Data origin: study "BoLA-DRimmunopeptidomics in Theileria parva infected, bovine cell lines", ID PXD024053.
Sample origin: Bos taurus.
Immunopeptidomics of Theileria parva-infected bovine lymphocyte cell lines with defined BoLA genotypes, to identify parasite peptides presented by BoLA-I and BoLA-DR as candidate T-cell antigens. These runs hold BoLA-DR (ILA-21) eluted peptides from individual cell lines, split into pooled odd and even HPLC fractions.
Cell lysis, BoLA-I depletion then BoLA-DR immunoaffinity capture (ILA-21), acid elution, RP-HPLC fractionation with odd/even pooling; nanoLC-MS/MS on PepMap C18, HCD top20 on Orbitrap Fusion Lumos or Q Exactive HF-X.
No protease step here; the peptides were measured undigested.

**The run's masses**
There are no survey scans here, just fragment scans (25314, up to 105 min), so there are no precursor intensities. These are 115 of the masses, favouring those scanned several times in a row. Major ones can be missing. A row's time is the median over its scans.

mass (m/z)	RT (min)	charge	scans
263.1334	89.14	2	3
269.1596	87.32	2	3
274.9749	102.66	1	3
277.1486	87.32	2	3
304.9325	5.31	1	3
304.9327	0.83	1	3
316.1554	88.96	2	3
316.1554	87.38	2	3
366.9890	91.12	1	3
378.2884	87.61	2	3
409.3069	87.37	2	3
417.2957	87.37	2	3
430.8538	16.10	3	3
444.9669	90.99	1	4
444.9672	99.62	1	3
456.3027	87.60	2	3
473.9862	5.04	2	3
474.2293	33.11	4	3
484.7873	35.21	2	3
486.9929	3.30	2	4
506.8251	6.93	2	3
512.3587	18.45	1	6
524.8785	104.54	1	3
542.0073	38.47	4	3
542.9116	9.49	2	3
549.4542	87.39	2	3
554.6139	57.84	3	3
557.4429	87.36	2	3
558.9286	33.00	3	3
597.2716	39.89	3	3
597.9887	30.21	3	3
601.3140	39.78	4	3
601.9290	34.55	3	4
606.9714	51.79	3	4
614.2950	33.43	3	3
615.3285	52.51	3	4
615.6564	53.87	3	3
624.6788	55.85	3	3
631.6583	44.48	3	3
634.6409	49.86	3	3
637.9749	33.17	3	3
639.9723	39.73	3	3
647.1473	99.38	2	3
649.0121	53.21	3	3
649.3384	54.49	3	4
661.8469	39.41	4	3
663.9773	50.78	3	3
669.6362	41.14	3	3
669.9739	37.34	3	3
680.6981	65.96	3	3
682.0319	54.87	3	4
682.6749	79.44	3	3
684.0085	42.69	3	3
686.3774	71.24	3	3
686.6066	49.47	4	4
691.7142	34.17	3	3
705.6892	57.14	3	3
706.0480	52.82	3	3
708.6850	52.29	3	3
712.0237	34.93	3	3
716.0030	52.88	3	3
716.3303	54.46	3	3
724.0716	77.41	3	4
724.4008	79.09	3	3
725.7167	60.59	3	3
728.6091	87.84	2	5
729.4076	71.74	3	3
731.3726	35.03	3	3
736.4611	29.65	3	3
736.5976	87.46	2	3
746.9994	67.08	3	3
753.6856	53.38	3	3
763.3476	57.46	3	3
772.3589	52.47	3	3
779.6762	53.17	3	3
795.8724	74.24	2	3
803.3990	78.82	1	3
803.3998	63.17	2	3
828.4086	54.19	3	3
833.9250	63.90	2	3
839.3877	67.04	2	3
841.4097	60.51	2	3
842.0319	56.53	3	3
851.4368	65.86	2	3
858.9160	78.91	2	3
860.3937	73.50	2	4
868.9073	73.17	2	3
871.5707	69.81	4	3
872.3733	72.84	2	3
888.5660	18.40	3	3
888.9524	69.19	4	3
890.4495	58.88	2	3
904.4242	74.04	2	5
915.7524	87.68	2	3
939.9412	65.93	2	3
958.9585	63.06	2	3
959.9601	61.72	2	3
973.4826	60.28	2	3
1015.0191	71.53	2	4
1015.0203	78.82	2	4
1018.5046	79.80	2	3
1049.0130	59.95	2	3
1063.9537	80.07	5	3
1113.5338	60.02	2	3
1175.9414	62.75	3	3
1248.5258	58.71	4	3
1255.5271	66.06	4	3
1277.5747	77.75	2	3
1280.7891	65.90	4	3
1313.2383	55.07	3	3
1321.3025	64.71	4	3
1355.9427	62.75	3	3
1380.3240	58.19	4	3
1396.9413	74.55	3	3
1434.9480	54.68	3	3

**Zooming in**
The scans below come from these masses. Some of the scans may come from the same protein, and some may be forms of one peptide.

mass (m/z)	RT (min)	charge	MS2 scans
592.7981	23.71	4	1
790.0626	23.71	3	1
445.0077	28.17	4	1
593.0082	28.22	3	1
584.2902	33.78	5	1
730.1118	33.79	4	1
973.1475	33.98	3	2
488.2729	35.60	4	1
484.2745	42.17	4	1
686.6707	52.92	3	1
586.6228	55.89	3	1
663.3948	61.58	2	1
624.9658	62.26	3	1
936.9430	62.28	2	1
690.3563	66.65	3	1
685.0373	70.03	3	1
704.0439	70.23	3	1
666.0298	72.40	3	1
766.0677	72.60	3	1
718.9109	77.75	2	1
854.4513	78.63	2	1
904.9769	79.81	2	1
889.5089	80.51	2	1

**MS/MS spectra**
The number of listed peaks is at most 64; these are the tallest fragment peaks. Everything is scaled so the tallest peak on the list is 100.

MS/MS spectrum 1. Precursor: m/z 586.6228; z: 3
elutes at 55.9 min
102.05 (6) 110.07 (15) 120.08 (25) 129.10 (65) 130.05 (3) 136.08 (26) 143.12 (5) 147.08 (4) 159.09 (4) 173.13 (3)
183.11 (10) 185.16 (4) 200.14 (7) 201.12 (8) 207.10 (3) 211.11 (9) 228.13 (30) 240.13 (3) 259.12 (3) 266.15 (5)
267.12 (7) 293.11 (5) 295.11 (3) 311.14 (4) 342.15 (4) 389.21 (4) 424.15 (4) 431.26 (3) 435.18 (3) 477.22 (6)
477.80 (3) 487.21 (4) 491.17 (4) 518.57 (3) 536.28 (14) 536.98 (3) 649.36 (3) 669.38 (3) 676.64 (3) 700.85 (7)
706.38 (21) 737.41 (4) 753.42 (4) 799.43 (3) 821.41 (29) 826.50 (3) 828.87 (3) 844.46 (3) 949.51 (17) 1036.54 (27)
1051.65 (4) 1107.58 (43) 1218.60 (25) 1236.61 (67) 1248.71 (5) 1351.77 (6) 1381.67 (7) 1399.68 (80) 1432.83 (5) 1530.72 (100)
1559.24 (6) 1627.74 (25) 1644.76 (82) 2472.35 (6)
Best candidate: LNMYEASKDGLFRVD, probability 0.99
Protein: LIM domain-containing protein 1 (LIMD1, G5E5X0)
Labelled peaks: immonium E at 102.05, immonium F at 120.08, immonium Y at 136.08, a2 at 200.14, b2-NH3 at 211.11, b2 at 228.13, int. MY-CO at 267.12, int. YE at 293.11, int. MY at 295.11, b3-NH3 at 342.15, y3 at 389.21, int. MYE at 424.15, y4 at 536.28, y5 at 649.36, y6 at 706.38, y7 at 821.41, y8 at 949.51, y9 at 1036.54, y10 at 1107.58, y11-H2O at 1218.60, y11 at 1236.61, y12-H2O at 1381.67, y12 at 1399.68, y13 at 1530.72, y14-NH3 at 1627.74, y14 at 1644.76

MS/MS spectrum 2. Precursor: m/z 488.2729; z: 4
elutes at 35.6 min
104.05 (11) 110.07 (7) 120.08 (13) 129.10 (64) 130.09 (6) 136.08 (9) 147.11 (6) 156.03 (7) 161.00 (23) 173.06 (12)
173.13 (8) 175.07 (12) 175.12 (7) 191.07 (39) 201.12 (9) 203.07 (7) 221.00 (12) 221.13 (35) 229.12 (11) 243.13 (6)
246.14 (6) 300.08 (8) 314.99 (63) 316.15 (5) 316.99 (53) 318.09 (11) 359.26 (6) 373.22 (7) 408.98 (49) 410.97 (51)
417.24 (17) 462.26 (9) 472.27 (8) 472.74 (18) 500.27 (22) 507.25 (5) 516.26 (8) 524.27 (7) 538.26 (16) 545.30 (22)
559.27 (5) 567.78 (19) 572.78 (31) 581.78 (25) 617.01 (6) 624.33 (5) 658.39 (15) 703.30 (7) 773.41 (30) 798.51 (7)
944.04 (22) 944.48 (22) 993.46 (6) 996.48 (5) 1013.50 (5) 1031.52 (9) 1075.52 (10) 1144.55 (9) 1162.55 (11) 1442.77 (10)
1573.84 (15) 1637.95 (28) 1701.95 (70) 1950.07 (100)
Best candidate: TFKIRM[Oxidation]EPDETVKVLK, probability 0.90
Protein: UV excision repair protein RAD23 homolog A (RAD23A, A3KMV2)
Labelled peaks: immonium M at 104.05, immonium F at 120.08, y1-H2O at 129.10, y1-NH3 at 130.09, y1 at 147.11, a2 at 221.13, y3 at 359.26, precursor-CH4SO(4+) at 472.27, b9-NH3(2+) at 559.27, b9(2+) at 567.78, y15(3+) at 617.01, y7-H2O at 798.51, y12-H2O at 1442.77, y13 at 1573.84, y14-CH4SO at 1637.95, y14 at 1701.95, precursor at 1950.07
Likely co-fragmented peptide: KIMKGEADAMSLDG/3 at m/z 489.24, with y2 at 191.07, b3 at 373.22, b9 at 944.48, b10 at 1075.52, b11 at 1162.55

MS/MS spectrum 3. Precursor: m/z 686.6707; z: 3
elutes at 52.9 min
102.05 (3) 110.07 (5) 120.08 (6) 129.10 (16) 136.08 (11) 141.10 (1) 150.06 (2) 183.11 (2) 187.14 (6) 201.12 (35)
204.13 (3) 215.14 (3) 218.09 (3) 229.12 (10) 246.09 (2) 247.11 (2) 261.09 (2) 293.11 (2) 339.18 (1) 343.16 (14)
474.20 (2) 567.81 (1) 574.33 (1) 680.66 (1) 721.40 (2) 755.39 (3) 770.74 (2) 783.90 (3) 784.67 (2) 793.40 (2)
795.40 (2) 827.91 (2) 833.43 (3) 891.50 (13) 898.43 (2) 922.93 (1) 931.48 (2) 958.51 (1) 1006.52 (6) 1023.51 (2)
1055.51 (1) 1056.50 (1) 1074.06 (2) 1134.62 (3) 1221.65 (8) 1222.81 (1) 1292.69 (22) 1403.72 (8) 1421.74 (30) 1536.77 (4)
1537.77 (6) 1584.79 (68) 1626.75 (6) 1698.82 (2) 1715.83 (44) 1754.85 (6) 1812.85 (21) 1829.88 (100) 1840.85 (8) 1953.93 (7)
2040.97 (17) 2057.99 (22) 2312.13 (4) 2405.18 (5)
Best candidate: DLNMYEASKDGLFRVDKG, probability 0.99
Protein: LIM domain-containing protein 1 (LIMD1, G5E5X0)
Labelled peaks: immonium E at 102.05, immonium F at 120.08, immonium Y at 136.08, a2 at 201.12, y2 at 204.13, int. NM-CO at 218.09, b2 at 229.12, int. NM at 246.09, int. YE at 293.11, b3 at 343.16, b4 at 474.20, y10(2+) at 567.81, y5 at 574.33, precursor-H2O(3+) at 680.66, y6 at 721.40, y14-H2O(2+) at 783.90, y8 at 891.50, y9 at 1006.52, y10 at 1134.62, y11 at 1221.65, y12 at 1292.69, y13-H2O at 1403.72, y13 at 1421.74, y14 at 1584.79, y15-NH3 at 1698.82, y15 at 1715.83, y16-NH3 at 1812.85, y16 at 1829.88, precursor at 2057.99

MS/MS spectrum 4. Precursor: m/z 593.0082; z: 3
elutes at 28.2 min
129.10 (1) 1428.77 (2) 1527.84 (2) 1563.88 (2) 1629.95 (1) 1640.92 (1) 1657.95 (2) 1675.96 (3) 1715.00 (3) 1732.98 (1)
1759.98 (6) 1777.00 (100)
Best candidate: GRQFGHLTRVRHVIT, probability 0.60
Protein: Cytochrome b-c1 complex subunit 8 (UQCRQ, P13271), if the peptide is right
Labelled peaks: b12-NH3 at 1428.77, b13-NH3 at 1527.84, y13 at 1563.88, a14 at 1629.95, b14-NH3 at 1640.92, b14 at 1657.95, precursor at 1777.00

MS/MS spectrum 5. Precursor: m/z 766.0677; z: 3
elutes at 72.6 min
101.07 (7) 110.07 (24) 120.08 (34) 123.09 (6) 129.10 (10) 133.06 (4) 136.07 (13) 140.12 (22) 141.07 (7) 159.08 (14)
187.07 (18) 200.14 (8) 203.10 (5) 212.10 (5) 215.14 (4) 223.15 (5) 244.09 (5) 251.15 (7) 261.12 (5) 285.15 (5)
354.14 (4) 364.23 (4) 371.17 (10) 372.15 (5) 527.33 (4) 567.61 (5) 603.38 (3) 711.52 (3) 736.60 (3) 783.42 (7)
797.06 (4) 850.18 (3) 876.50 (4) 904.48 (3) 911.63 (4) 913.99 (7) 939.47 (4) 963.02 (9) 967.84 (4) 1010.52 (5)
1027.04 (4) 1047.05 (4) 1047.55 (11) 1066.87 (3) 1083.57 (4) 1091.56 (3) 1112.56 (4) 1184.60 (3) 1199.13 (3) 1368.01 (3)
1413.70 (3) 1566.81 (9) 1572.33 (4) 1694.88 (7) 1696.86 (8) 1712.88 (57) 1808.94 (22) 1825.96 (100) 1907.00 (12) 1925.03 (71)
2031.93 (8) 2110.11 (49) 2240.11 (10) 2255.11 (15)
Best candidate: GEGQVLFETEISRKLFDTLN, probability 0.90
Protein: Heat shock 70 kDa protein 13 (HSPA13, Q2TBX4)
Labelled peaks: immonium Q at 101.07, immonium F at 120.08, y1 at 133.06, a2 at 159.08, b2 at 187.07, int. TL at 215.14, b3 at 244.09, int. GQV at 285.15, b4-H2O at 354.14, b4 at 372.15, y13(2+) at 783.42, y15-H2O(2+) at 904.48, y16(2+) at 963.02, y17(2+) at 1027.04, y18-NH3(2+) at 1047.05, y14-H2O at 1694.88, y14 at 1712.88, y15-NH3 at 1808.94, y15 at 1825.96, y16 at 1925.03, y18 at 2110.11

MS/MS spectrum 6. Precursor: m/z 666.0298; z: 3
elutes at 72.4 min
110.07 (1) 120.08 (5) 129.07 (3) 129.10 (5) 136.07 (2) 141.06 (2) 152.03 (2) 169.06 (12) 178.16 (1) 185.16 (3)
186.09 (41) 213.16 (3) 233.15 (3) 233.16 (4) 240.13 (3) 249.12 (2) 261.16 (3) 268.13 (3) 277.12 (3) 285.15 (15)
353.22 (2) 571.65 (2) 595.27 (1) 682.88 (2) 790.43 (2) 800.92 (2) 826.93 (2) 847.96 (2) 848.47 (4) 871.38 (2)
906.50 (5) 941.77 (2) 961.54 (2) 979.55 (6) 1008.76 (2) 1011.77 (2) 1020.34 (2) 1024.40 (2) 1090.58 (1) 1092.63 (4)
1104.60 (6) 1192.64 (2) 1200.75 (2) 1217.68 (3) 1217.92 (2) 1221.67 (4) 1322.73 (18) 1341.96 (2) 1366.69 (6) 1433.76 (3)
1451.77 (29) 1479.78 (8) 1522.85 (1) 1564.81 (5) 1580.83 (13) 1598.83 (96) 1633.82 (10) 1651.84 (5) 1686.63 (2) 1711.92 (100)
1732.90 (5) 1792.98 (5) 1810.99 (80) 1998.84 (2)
Best candidate: GQVLFETEISRKLFDTL, probability 0.99
Protein: Heat shock 70 kDa protein 13 (HSPA13, Q2TBX4)
Labelled peaks: immonium F at 120.08, b2-NH3 at 169.06, int. VL-CO at 185.16, b2 at 186.09, int. VL at 213.16, y2 at 233.15, int. LF-CO at 233.16, int. FE-CO at 249.12, int. LF at 261.16, b3-NH3 at 268.13, int. FE at 277.12, b3 at 285.15, y8-H2O at 961.54, y8 at 979.55, y9 at 1092.63, y10 at 1221.67, y11 at 1322.73, y12-H2O at 1433.76, y12 at 1451.77, y13-H2O at 1580.83, y13 at 1598.83, y14 at 1711.92, y15-H2O at 1792.98, y15 at 1810.99

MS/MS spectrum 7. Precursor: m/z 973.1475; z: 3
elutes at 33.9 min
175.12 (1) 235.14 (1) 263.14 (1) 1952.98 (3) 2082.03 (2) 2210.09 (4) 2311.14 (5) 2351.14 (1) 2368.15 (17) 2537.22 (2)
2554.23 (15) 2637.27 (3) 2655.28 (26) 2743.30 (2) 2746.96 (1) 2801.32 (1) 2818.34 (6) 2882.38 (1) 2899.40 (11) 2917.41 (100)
Best candidate: VYTWGTQEFEKSKRKNPAAYENDR, probability 0.90
Protein: Cytochrome b-c1 complex subunit 8 (UQCRQ, P13271)
Labelled peaks: y1 at 175.12, a2 at 235.14, b2 at 263.14, y16 at 1952.98, y17 at 2082.03, y18 at 2210.09, y19 at 2311.14, y20-NH3 at 2351.14, y20 at 2368.15, y21-NH3 at 2537.22, y21 at 2554.23, y22-H2O at 2637.27, y22 at 2655.28, b23 at 2743.30, y23-NH3 at 2801.32, y23 at 2818.34, precursor at 2917.41

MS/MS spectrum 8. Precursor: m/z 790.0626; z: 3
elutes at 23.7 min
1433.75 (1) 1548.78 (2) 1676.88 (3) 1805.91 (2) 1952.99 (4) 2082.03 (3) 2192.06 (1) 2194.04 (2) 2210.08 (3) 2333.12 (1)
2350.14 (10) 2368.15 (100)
Compared with scan 7, the neutral mass is about 549.25 Da lighter. The peaks in common include that scan's y16, y17 and y18. Shifted by that mass: scan 7's b23 to 2194.04 (b19 here).
Best candidate: GTQEFEKSKRKNPAAYENDR, probability 0.90
Protein: Cytochrome b-c1 complex subunit 8 (UQCRQ, P13271)
Labelled peaks: b12 at 1433.75, y13 at 1548.78, y14 at 1676.88, y15 at 1805.91, y16 at 1952.99, y17 at 2082.03, y18-H2O at 2192.06, b19 at 2194.04, y18 at 2210.08, precursor at 2368.15

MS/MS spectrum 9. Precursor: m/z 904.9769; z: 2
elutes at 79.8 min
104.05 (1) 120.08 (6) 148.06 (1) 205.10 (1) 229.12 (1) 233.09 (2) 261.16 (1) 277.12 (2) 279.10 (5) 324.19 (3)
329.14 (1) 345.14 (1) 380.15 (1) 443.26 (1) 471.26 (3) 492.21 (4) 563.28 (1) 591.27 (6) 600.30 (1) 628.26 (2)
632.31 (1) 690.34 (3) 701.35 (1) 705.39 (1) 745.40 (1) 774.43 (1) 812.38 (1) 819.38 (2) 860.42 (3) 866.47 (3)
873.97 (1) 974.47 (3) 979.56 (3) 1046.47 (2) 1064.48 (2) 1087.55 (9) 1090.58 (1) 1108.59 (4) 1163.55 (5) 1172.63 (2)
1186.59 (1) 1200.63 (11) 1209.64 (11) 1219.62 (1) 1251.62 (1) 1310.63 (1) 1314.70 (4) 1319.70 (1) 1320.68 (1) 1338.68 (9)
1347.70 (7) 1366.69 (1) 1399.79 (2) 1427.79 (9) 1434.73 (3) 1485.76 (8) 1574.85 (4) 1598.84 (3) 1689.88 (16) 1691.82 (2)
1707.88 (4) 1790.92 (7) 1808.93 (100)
Best candidate: [Gln->pyro-Glu]-QVLFETEISRKLFDT, probability 0.99
Protein: Heat shock 70 kDa protein 13 (HSPA13, Q2TBX4)
Labelled peaks: immonium F at 120.08, b3 at 324.19, a4 at 443.26, b4 at 471.26, b5 at 600.30, b6 at 701.35, b12-H2O(2+) at 705.39, b7-H2O at 812.38, y7 at 866.47, y8 at 979.56, y9-H2O at 1090.58, y9 at 1108.59, y10 at 1209.64, b11 at 1314.70, y11-H2O at 1320.68, y11 at 1338.68, a12 at 1399.79, b12 at 1427.79, y12 at 1485.76, b13 at 1574.85, y13 at 1598.84, b14 at 1689.88, precursor at 1808.93
Likely co-fragmented peptide: RNFDVIDNLIFSQEV/2 at m/z 904.96, with b5 at 632.31, b6 at 745.40, b7 at 860.42, b8 at 974.47, b9 at 1087.55, b10 at 1200.63, b11 at 1347.70, b12 at 1434.73, b14 at 1691.82

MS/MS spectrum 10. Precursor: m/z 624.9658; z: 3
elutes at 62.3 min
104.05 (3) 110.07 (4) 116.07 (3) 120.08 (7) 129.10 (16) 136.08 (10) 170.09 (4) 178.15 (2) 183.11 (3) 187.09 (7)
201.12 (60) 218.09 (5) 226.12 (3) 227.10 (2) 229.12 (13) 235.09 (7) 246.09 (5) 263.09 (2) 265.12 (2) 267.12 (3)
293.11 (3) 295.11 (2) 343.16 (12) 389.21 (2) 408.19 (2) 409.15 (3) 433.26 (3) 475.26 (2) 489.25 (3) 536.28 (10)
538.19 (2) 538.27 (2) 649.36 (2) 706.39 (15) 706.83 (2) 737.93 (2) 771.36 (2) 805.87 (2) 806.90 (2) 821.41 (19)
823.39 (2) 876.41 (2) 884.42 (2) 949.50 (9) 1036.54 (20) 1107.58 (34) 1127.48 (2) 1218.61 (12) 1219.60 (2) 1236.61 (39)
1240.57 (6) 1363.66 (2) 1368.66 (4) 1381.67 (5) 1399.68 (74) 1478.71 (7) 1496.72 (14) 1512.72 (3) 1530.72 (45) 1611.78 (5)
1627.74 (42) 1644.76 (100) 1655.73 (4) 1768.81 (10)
Compared with scan 1, this peptide measures about 115.03 Da heavier. The peaks in common include scan 1's y7, y8, y9, y10, y11, y12, y13 and y14. Shifted by that mass: that scan's b2 to 343.16 (b3 here).
Best candidate: DLNMYEASKDGLFRVD, probability 0.99
Protein: LIM domain-containing protein 1 (LIMD1, G5E5X0)
Labelled peaks: immonium M at 104.05, immonium F at 120.08, immonium Y at 136.08, a2 at 201.12, int. NM-CO at 218.09, b2 at 229.12, int. NM at 246.09, int. YE-CO at 265.12, int. MY-CO at 267.12, int. YE at 293.11, int. MY at 295.11, b3 at 343.16, y3 at 389.21, int. NMY at 409.15, y8(2+) at 475.26, y4 at 536.28, int. NMYE at 538.19, y5 at 649.36, y6 at 706.39, y7 at 821.41, y8 at 949.50, y9 at 1036.54, y10 at 1107.58, y11-H2O at 1218.61, y11-NH3 at 1219.60, y11 at 1236.61, y12-H2O at 1381.67, y12 at 1399.68, y13-H2O at 1512.72, y13 at 1530.72, y14-NH3 at 1627.74, y14 at 1644.76

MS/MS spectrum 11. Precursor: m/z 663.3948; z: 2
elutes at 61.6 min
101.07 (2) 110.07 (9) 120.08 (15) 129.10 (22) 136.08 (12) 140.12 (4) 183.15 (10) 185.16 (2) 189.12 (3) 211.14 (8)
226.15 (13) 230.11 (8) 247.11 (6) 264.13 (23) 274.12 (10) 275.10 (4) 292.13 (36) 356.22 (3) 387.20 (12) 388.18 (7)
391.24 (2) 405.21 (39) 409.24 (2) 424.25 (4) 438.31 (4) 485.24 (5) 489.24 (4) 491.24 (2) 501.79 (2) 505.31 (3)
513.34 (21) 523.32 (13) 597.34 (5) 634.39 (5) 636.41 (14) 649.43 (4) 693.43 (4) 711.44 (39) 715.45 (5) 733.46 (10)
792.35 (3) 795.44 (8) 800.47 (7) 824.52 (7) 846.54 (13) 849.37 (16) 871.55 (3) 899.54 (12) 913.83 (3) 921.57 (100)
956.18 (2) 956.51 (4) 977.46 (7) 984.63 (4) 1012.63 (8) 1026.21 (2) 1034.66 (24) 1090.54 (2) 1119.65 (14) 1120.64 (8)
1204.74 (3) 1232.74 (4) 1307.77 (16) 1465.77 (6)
Best candidate: QYLPLPTPKVIG, probability 0.99
Protein: Heat shock 70 kDa protein 13 (HSPA13, Q2TBX4)
Labelled peaks: a1 at 101.07, immonium Y at 136.08, int. LP-CO at 183.15, y2 at 189.12, int. LP at 211.14, int. PK at 226.15, a2 at 264.13, b2-H2O at 274.12, b2-NH3 at 275.10, b2 at 292.13, y7(2+) at 356.22, b3-H2O at 387.20, b3-NH3 at 388.18, b3 at 405.21, int. PLPT at 409.24, int. PTPK at 424.25, int. PKVI at 438.31, b4-NH3 at 485.24, y5 at 513.34, int. PTPKV at 523.32, b5-H2O at 597.34, int. PLPTPK at 634.39, int. PTPKVI at 636.41, y7-H2O at 693.43, y7 at 711.44, b7-H2O at 795.44, y8 at 824.52, y9 at 921.57, y10 at 1034.66, b10-H2O at 1119.65, b10-NH3 at 1120.64, b11-H2O at 1232.74

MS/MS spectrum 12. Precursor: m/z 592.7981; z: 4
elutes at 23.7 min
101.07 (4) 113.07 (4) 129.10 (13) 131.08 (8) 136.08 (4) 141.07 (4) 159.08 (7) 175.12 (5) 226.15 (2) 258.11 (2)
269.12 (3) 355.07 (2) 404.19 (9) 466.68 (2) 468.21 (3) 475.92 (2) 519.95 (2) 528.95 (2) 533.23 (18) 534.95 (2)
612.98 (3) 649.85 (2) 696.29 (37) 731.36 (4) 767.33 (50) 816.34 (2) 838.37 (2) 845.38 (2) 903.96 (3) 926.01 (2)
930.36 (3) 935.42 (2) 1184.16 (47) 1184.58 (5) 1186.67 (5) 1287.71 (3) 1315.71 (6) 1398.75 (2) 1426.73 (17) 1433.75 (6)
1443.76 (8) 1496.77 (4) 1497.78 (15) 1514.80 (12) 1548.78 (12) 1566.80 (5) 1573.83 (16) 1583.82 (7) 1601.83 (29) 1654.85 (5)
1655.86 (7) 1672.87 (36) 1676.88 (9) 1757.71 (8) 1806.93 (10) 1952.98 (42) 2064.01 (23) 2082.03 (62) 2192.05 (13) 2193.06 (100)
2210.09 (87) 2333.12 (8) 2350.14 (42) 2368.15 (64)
The same neutral mass as scan 8, in a different charge state and at about the same time. Recurring here: scan 8's b12, y13, y14, y16, y17 and y18.
Best candidate: GTQEFEKSKRKNPAAYENDR, probability 0.99
Protein: Cytochrome b-c1 complex subunit 8 (UQCRQ, P13271)
Labelled peaks: immonium Q at 101.07, a2 at 131.08, immonium Y at 136.08, b2-H2O at 141.07, b2 at 159.08, y1 at 175.12, int. QE at 258.11, b3-H2O at 269.12, y3 at 404.19, y8(2+) at 468.21, y4 at 533.23, y5 at 696.29, y6 at 767.33, y7 at 838.37, y8 at 935.42, precursor(2+) at 1184.58, b12 at 1433.75, y13 at 1548.78, a14 at 1573.83, b14-H2O at 1583.82, b14 at 1601.83, b15-H2O at 1654.85, b15-NH3 at 1655.86, b15 at 1672.87, y14 at 1676.88, y16 at 1952.98, y17-H2O at 2064.01, y17 at 2082.03, y18-NH3 at 2193.06, y18 at 2210.09, precursor at 2368.15

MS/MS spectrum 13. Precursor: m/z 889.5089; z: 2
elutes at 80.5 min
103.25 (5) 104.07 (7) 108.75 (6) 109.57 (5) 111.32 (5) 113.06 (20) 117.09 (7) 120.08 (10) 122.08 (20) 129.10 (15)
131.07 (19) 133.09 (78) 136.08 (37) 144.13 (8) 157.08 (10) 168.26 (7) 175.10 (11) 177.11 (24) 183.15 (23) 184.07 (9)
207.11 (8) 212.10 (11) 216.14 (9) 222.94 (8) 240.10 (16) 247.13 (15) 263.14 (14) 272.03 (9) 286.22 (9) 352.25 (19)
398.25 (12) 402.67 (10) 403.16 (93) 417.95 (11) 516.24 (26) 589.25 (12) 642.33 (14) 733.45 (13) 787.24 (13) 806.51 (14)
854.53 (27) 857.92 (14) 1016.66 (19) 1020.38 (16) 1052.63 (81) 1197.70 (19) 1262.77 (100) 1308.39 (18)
Best candidate: [Gln->pyro-Glu]-QQYLPLPTPKVIGIDL, probability 0.90
Protein: Heat shock 70 kDa protein 13 (HSPA13, Q2TBX4)
Labelled peaks: immonium Y at 136.08, a2 at 212.10, b2 at 240.10, y2 at 247.13, b3 at 403.16, b4 at 516.24, y8 at 854.53, y10 at 1052.63, y12 at 1262.77

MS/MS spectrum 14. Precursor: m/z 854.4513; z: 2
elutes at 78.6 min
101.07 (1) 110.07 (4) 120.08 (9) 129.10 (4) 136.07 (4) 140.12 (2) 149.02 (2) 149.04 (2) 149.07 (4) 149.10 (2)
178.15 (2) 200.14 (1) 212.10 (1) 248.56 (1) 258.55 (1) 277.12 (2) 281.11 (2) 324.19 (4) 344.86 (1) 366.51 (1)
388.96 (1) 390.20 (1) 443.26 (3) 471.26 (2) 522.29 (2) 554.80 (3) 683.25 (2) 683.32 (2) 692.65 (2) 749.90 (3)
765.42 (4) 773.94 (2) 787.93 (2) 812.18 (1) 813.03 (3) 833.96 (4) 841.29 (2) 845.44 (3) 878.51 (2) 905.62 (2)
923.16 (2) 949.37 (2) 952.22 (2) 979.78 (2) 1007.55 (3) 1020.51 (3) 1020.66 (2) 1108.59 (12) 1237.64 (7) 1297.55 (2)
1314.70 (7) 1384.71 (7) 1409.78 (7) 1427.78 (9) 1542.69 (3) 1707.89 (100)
Relative to scan 9, this peptide measures about 101.05 Da lighter. The peaks in common include scan 9's b3, b4, b11 and b12. Moved by the same mass: scan 9's y7 to 765.42 (y6 here), y8 to 878.51 (y7 here), y9 to 1007.55 (y8 here), y10 to 1108.59 (y9 here), y11 to 1237.64 (y10 here).
Best candidate: [Gln->pyro-Glu]-QVLFETEISRKLFD, probability 0.99
Protein: Heat shock 70 kDa protein 13 (HSPA13, Q2TBX4)
Labelled peaks: immonium Q at 101.07, immonium F at 120.08, y2 at 281.11, b3 at 324.19, int. LFE at 390.20, a4 at 443.26, b4 at 471.26, y4 at 522.29, y9(2+) at 554.80, y6 at 765.42, b13(2+) at 787.93, precursor-H2O(2+) at 845.44, y7 at 878.51, y8 at 1007.55, y9 at 1108.59, y10 at 1237.64, b11 at 1314.70, y11 at 1384.71, b12-H2O at 1409.78, b12 at 1427.78, precursor at 1707.89

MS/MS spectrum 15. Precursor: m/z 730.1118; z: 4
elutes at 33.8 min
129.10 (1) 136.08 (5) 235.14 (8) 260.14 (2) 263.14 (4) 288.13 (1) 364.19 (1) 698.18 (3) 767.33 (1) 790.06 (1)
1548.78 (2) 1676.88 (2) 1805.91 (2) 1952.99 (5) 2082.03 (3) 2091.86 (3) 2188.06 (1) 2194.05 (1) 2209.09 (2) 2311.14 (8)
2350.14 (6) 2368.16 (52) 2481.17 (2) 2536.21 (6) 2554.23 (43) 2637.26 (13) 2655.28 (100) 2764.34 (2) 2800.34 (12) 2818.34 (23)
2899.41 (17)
Same neutral mass as scan 7, in a different charge state and at about the same time. Shared peaks include scan 7's b2, y16, y17, y19, y20, y21, y22 and y23.
Best candidate: VYTWGTQEFEKSKRKNPAAYENDR, probability 0.90
Protein: Cytochrome b-c1 complex subunit 8 (UQCRQ, P13271)
Labelled peaks: immonium Y at 136.08, a2 at 235.14, int. TW-CO at 260.14, b2 at 263.14, int. TW at 288.13, b3 at 364.19, y6 at 767.33, y20(3+) at 790.06, y13 at 1548.78, y14 at 1676.88, y15 at 1805.91, y16 at 1952.99, y17 at 2082.03, y19 at 2311.14, y20-H2O at 2350.14, y20 at 2368.16, y21-H2O at 2536.21, y21 at 2554.23, y22-H2O at 2637.26, y22 at 2655.28, y23-H2O at 2800.34, y23 at 2818.34

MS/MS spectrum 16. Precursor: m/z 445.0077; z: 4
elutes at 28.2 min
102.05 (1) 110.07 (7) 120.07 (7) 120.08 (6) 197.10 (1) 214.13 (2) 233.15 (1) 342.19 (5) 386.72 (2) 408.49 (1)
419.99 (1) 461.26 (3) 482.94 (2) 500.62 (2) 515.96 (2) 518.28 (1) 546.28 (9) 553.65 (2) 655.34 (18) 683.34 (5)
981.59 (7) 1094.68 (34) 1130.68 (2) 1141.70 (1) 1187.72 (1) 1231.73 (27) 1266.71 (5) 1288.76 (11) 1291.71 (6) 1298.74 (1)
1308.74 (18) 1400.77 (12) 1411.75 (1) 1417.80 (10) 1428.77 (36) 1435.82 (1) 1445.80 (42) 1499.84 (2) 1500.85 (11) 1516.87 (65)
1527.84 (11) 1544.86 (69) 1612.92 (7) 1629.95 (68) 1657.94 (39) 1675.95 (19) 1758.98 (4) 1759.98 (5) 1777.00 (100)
Best candidate: GRQFGHLTRVRHVIT, probability 0.99
Protein: Cytochrome b-c1 complex subunit 8 (UQCRQ, P13271)
Labelled peaks: y1-H2O at 102.05, immonium H at 110.07, y1 at 120.07, immonium F at 120.08, b2-NH3 at 197.10, b2 at 214.13, y2 at 233.15, b3 at 342.19, b9-H2O(2+) at 518.28, b5 at 546.28, a6 at 655.34, b6 at 683.34, y8 at 981.59, y9 at 1094.68, y10 at 1231.73, y11 at 1288.76, b11-NH3 at 1291.71, b11 at 1308.74, a12 at 1417.80, b12-NH3 at 1428.77, y12 at 1435.82, b12 at 1445.80, a13 at 1516.87, b13-NH3 at 1527.84, b13 at 1544.86, a14 at 1629.95, b14 at 1657.94, precursor at 1777.00

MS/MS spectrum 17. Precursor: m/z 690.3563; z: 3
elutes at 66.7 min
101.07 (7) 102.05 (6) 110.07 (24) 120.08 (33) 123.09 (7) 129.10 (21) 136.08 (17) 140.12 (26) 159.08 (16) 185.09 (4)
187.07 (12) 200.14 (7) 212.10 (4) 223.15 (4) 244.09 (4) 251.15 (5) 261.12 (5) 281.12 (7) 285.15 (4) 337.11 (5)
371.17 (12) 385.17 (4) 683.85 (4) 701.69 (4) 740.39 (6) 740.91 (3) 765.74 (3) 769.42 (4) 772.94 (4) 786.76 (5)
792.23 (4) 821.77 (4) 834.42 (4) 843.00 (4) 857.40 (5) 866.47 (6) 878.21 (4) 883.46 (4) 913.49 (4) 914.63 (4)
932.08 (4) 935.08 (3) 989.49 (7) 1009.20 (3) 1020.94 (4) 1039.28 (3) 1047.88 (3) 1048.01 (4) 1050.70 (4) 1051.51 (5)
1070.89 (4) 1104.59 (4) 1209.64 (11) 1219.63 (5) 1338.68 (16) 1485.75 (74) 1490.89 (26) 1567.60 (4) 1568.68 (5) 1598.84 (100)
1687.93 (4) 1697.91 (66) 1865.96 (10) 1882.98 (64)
Compared with scan 5, this peptide measures about 227.13 Da lighter. The peaks in common include scan 5's b2 and b3. Shifted by that mass, divided by the ion's charge: scan 5's y14 to 1485.75 (y12 here), y15 to 1598.84 (y13 here), y16 to 1697.91 (y14 here), y17(2+) to 913.49 (y15(2+) here), y18 to 1882.98 (y16 here).
Best candidate: GEGQVLFETEISRKLFDT, probability 0.99
Protein: Heat shock 70 kDa protein 13 (HSPA13, Q2TBX4)
Labelled peaks: immonium Q at 101.07, y1-H2O at 102.05, immonium F at 120.08, a2 at 159.08, b2 at 187.07, b3 at 244.09, int. GQV at 285.15, y7 at 866.47, y15(2+) at 913.49, y10 at 1209.64, y11 at 1338.68, y12 at 1485.75, y13 at 1598.84, y14 at 1697.91, y16-NH3 at 1865.96, y16 at 1882.98

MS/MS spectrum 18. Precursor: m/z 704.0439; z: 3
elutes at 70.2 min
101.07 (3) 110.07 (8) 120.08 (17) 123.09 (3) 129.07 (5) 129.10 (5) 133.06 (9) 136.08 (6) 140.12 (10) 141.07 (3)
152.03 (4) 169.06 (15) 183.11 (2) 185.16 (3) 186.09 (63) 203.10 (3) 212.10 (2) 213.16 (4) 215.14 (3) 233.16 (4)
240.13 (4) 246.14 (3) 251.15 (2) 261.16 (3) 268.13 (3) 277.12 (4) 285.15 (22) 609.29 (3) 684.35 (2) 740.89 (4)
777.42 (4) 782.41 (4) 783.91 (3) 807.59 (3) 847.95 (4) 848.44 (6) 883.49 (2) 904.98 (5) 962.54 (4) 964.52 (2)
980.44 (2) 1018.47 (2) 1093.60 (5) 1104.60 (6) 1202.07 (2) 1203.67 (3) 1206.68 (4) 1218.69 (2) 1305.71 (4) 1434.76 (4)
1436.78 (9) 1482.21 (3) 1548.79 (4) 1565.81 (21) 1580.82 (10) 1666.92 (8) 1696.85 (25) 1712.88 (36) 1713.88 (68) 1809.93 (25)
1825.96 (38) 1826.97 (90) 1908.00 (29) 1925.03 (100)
Relative to scan 6, this peptide measures about 114.04 Da heavier. Shared peaks include that scan's b2 and b3. Shifted by that mass: scan 6's y8 to 1093.60 (y9 here), y9 to 1206.68 (y10 here), y11 to 1436.78 (y12 here), y12 to 1565.81 (y13 here), y13 to 1712.88 (y14 here).
Best candidate: GQVLFETEISRKLFDTLN, probability 0.99
Protein: Heat shock 70 kDa protein 13 (HSPA13, Q2TBX4)
Labelled peaks: immonium Q at 101.07, immonium F at 120.08, y1 at 133.06, b2-NH3 at 169.06, int. VL-CO at 185.16, b2 at 186.09, int. VL at 213.16, int. TL at 215.14, int. LF-CO at 233.16, y2 at 246.14, int. LF at 261.16, b3-NH3 at 268.13, int. FE at 277.12, b3 at 285.15, y5 at 609.29, y15-NH3(2+) at 904.98, y9 at 1093.60, y10 at 1206.68, y12 at 1436.78, y13-NH3 at 1548.79, y13 at 1565.81, y14 at 1712.88, y14 13C at 1713.88, y15 at 1825.96, y16-NH3 at 1908.00, y16 at 1925.03

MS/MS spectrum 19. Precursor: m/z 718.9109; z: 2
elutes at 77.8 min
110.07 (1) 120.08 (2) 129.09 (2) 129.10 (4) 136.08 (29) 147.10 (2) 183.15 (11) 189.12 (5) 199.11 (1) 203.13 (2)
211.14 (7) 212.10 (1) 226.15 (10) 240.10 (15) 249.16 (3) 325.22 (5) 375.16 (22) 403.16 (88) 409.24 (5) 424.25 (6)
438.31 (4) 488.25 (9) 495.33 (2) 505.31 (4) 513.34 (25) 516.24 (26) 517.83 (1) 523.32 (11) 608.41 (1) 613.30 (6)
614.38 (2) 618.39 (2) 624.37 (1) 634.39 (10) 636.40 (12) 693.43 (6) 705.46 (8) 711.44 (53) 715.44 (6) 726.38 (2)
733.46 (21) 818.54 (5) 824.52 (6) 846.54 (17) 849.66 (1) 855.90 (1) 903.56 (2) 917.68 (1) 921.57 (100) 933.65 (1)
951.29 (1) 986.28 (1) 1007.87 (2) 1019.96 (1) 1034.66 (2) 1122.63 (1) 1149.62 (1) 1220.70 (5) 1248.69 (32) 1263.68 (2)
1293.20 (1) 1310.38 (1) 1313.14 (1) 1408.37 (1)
Relative to scan 13, this peptide measures about 341.20 Da lighter. Recurring here: scan 13's b2, b3 and b4. Shifted by that mass: scan 13's y8 to 513.34 (y5 here), y10 to 711.44 (y7 here), y12 to 921.57 (y9 here).
Best candidate: [Gln->pyro-Glu]-QQYLPLPTPKVIG, probability 0.99
Protein: Heat shock 70 kDa protein 13 (HSPA13, Q2TBX4)
Labelled peaks: immonium Y at 136.08, int. LP-CO at 183.15, y2 at 189.12, int. PT at 199.11, int. LP at 211.14, a2 at 212.10, int. PK at 226.15, b2 at 240.10, int. PKV at 325.22, a3 at 375.16, b3 at 403.16, int. PLPT at 409.24, int. PTPK at 424.25, int. PKVI at 438.31, a4 at 488.25, y5 at 513.34, b4 at 516.24, y10(2+) at 517.83, int. PTPKV at 523.32, b5 at 613.30, y6 at 614.38, int. PLPTPK at 634.39, int. PTPKVI at 636.40, y7-H2O at 693.43, y7 at 711.44, b6 at 726.38, y8 at 824.52, y9-H2O at 903.56, y9 at 921.57, y10 at 1034.66, b10 at 1149.62, a11 at 1220.70, b11 at 1248.69

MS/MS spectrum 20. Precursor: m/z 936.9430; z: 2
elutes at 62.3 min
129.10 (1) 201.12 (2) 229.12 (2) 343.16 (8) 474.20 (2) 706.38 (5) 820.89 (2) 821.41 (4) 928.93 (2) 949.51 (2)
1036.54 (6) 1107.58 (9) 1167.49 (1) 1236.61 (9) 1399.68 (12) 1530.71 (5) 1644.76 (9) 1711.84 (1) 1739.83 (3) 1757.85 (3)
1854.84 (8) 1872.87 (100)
The same neutral mass as scan 10, at another charge and at about the same time. Shared peaks include scan 10's y7, y8, y9, y10, y11, y12, y13 and y14.
Best candidate: DLNMYEASKDGLFRVD, probability 0.99
Protein: LIM domain-containing protein 1 (LIMD1, G5E5X0)
Labelled peaks: a2 at 201.12, b2 at 229.12, b3 at 343.16, b4 at 474.20, y6 at 706.38, b14(2+) at 820.89, y7 at 821.41, y8 at 949.51, y9 at 1036.54, y10 at 1107.58, b10 at 1167.49, y11 at 1236.61, y12 at 1399.68, y13 at 1530.71, y14 at 1644.76, a15 at 1711.84, b15 at 1739.83, y15 at 1757.85, precursor at 1872.87

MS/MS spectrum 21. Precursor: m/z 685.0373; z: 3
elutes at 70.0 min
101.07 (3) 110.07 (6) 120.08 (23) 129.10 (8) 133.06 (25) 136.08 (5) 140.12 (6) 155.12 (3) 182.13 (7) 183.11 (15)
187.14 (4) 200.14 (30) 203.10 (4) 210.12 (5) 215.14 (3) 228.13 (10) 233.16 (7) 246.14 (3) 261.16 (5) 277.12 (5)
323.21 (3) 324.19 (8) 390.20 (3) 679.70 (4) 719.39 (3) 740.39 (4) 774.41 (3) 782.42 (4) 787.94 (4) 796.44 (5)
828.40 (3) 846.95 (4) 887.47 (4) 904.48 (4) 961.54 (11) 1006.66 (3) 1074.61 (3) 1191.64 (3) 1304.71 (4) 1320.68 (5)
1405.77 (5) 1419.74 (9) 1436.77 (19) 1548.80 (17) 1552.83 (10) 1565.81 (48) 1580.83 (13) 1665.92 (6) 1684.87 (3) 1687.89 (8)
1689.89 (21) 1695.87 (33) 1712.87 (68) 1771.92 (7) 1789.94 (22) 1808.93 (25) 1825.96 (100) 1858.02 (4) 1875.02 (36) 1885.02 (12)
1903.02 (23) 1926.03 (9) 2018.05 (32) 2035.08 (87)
Compared with scan 18, this peptide measures about 57.02 Da lighter. Shared peaks include that scan's y1, y2, y12, y13, y14 and y15. Shifted by that mass: that scan's b3 to 228.13 (b2 here).
Best candidate: QVLFETEISRKLFDTLN, probability 0.90
Protein: Heat shock 70 kDa protein 13 (HSPA13, Q2TBX4)
Labelled peaks: a1 at 101.07, immonium F at 120.08, y1 at 133.06, int. TL-CO at 187.14, a2 at 200.14, b2-H2O at 210.12, int. TL at 215.14, b2 at 228.13, int. LF-CO at 233.16, y2 at 246.14, int. LF at 261.16, int. FE at 277.12, b3-H2O at 323.21, b3-NH3 at 324.19, int. LFE at 390.20, y13-H2O(2+) at 774.41, b13-NH3(2+) at 787.94, b13(2+) at 796.44, b15(2+) at 904.48, y12-NH3 at 1419.74, y12 at 1436.77, y13-NH3 at 1548.80, y13 at 1565.81, b14-NH3 at 1689.89, y14-NH3 at 1695.87, y14 at 1712.87, b15-H2O at 1789.94, y15-NH3 at 1808.93, y15 at 1825.96, b16-H2O at 1903.02

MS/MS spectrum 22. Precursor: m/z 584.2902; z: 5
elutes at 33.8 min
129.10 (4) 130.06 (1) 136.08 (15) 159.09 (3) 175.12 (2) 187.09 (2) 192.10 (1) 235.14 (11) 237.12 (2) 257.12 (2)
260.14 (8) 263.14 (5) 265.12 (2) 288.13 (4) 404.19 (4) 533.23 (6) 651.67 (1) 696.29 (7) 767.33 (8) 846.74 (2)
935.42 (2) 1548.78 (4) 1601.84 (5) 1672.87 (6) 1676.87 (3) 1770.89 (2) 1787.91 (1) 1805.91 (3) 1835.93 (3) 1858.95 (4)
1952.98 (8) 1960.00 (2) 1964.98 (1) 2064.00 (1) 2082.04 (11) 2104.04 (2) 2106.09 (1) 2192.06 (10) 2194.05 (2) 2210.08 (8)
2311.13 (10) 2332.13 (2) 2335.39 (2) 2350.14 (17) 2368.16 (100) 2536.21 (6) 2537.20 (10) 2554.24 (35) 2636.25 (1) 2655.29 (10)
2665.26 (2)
Same neutral mass as scan 15, in a different charge state and at about the same time. Shared peaks include that scan's y14, y15, y16, y17, y19, y20, y21 and y22.
Best candidate: VYTWGTQEFEKSKRKNPAAYENDR, probability 0.99
Protein: Cytochrome b-c1 complex subunit 8 (UQCRQ, P13271)
Labelled peaks: immonium Y at 136.08, immonium W at 159.09, y1 at 175.12, a2 at 235.14, int. YT-CO at 237.12, int. TW-CO at 260.14, b2 at 263.14, int. YT at 265.12, int. TW at 288.13, y3 at 404.19, y4 at 533.23, y16(3+) at 651.67, y5 at 696.29, y6 at 767.33, y8 at 935.42, y13 at 1548.78, y14 at 1676.87, y15-H2O at 1787.91, y15 at 1805.91, y16 at 1952.98, b16-H2O at 1964.98, y17 at 2082.04, y18-H2O at 2192.06, y18 at 2210.08, y19 at 2311.13, y20-H2O at 2350.14, y20 at 2368.16, y21-H2O at 2536.21, y21-NH3 at 2537.20, y21 at 2554.24, y22 at 2655.29

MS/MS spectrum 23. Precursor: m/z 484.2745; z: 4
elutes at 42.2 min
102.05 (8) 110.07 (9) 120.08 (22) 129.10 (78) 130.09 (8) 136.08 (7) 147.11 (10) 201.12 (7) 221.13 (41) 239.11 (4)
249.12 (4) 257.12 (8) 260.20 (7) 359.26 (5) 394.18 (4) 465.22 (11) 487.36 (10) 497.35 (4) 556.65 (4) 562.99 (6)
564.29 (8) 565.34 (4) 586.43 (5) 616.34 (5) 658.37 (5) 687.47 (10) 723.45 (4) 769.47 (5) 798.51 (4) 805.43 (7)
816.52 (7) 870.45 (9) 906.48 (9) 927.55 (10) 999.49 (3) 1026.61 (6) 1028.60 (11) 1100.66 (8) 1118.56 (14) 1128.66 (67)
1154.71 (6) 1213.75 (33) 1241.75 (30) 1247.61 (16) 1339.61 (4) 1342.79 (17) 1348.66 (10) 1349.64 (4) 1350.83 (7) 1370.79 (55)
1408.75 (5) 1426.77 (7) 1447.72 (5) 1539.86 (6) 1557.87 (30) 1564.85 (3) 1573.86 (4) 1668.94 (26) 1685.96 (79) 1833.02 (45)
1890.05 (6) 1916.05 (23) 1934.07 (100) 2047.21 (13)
Against scan 2, the neutral mass is about 15.99 Da lighter. Recurring here: that scan's y1 and y3. Shifted by that mass: scan 2's y13 to 1557.87, y14 to 1685.96.
Best candidate: TFKIRMEPDETVKVLK, probability 0.99
Protein: UV excision repair protein RAD23 homolog A (RAD23A, A3KMV2)
Labelled peaks: immonium E at 102.05, immonium F at 120.08, y1-H2O at 129.10, y1-NH3 at 130.09, y1 at 147.11, a2 at 221.13, b2 at 249.12, y2 at 260.20, y3 at 359.26, y4 at 487.36, y5 at 586.43, y6 at 687.47, y7-H2O at 798.51, y7 at 816.52, b7 at 906.48, y9 at 1028.60, b9 at 1118.56, b10 at 1247.61, b11 at 1348.66, y12-H2O at 1426.77, b12 at 1447.72, y13-H2O at 1539.86, y13 at 1557.87, y14-NH3 at 1668.94, y14 at 1685.96, y15 at 1833.02, precursor at 1934.07

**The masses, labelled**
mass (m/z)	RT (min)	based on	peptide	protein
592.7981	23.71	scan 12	GTQEFEKSKRKNPAAYENDR	UQCRQ
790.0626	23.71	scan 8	GTQEFEKSKRKNPAAYENDR	UQCRQ
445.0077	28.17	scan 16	GRQFGHLTRVRHVIT	UQCRQ
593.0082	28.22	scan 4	GRQFGHLTRVRHVIT (uncertain)	UQCRQ, if the peptide is right
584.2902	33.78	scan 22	VYTWGTQEFEKSKRKNPAAYENDR	UQCRQ
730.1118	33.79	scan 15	VYTWGTQEFEKSKRKNPAAYENDR	UQCRQ
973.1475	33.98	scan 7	VYTWGTQEFEKSKRKNPAAYENDR	UQCRQ
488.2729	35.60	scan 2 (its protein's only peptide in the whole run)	TFKIRM[Oxidation]EPDETVKVLK	RAD23A (rests on one peptide)
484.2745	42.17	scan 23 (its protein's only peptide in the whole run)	TFKIRMEPDETVKVLK	RAD23A (rests on one peptide)
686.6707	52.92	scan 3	DLNMYEASKDGLFRVDKG	LIMD1
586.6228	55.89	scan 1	LNMYEASKDGLFRVD	LIMD1
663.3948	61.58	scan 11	QYLPLPTPKVIG	HSPA13
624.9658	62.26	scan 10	DLNMYEASKDGLFRVD	LIMD1
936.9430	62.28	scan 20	DLNMYEASKDGLFRVD	LIMD1
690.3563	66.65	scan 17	GEGQVLFETEISRKLFDT	HSPA13
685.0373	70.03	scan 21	QVLFETEISRKLFDTLN	HSPA13
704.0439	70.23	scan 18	GQVLFETEISRKLFDTLN	HSPA13
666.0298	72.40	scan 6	GQVLFETEISRKLFDTL	HSPA13
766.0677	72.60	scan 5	GEGQVLFETEISRKLFDTLN	HSPA13
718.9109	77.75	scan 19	[Gln->pyro-Glu]-QQYLPLPTPKVIG	HSPA13
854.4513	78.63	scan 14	[Gln->pyro-Glu]-QVLFETEISRKLFD	HSPA13
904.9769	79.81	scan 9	[Gln->pyro-Glu]-QVLFETEISRKLFDT	HSPA13
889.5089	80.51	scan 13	[Gln->pyro-Glu]-QQYLPLPTPKVIGIDL	HSPA13

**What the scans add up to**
- Scans 1, 3, 10 and 20: 3 peptides of LIM domain-containing protein 1 (LIMD1, G5E5X0). These scans cover residues 17-34 of its 674 residues.
- Scans 5, 6, 9, 11, 13, 14, 17, 18, 19 and 21: 10 peptides of Heat shock 70 kDa protein 13 (HSPA13, Q2TBX4). These scans cover residues 23-38 and 355-374 of its 471 residues.
- Scans 7, 8, 12, 15, 16 and 22: 3 peptides of Cytochrome b-c1 complex subunit 8 (UQCRQ, P13271). These scans cover residues 2-16 and 59-82 of its 82 residues. Scan 4 may belong here too.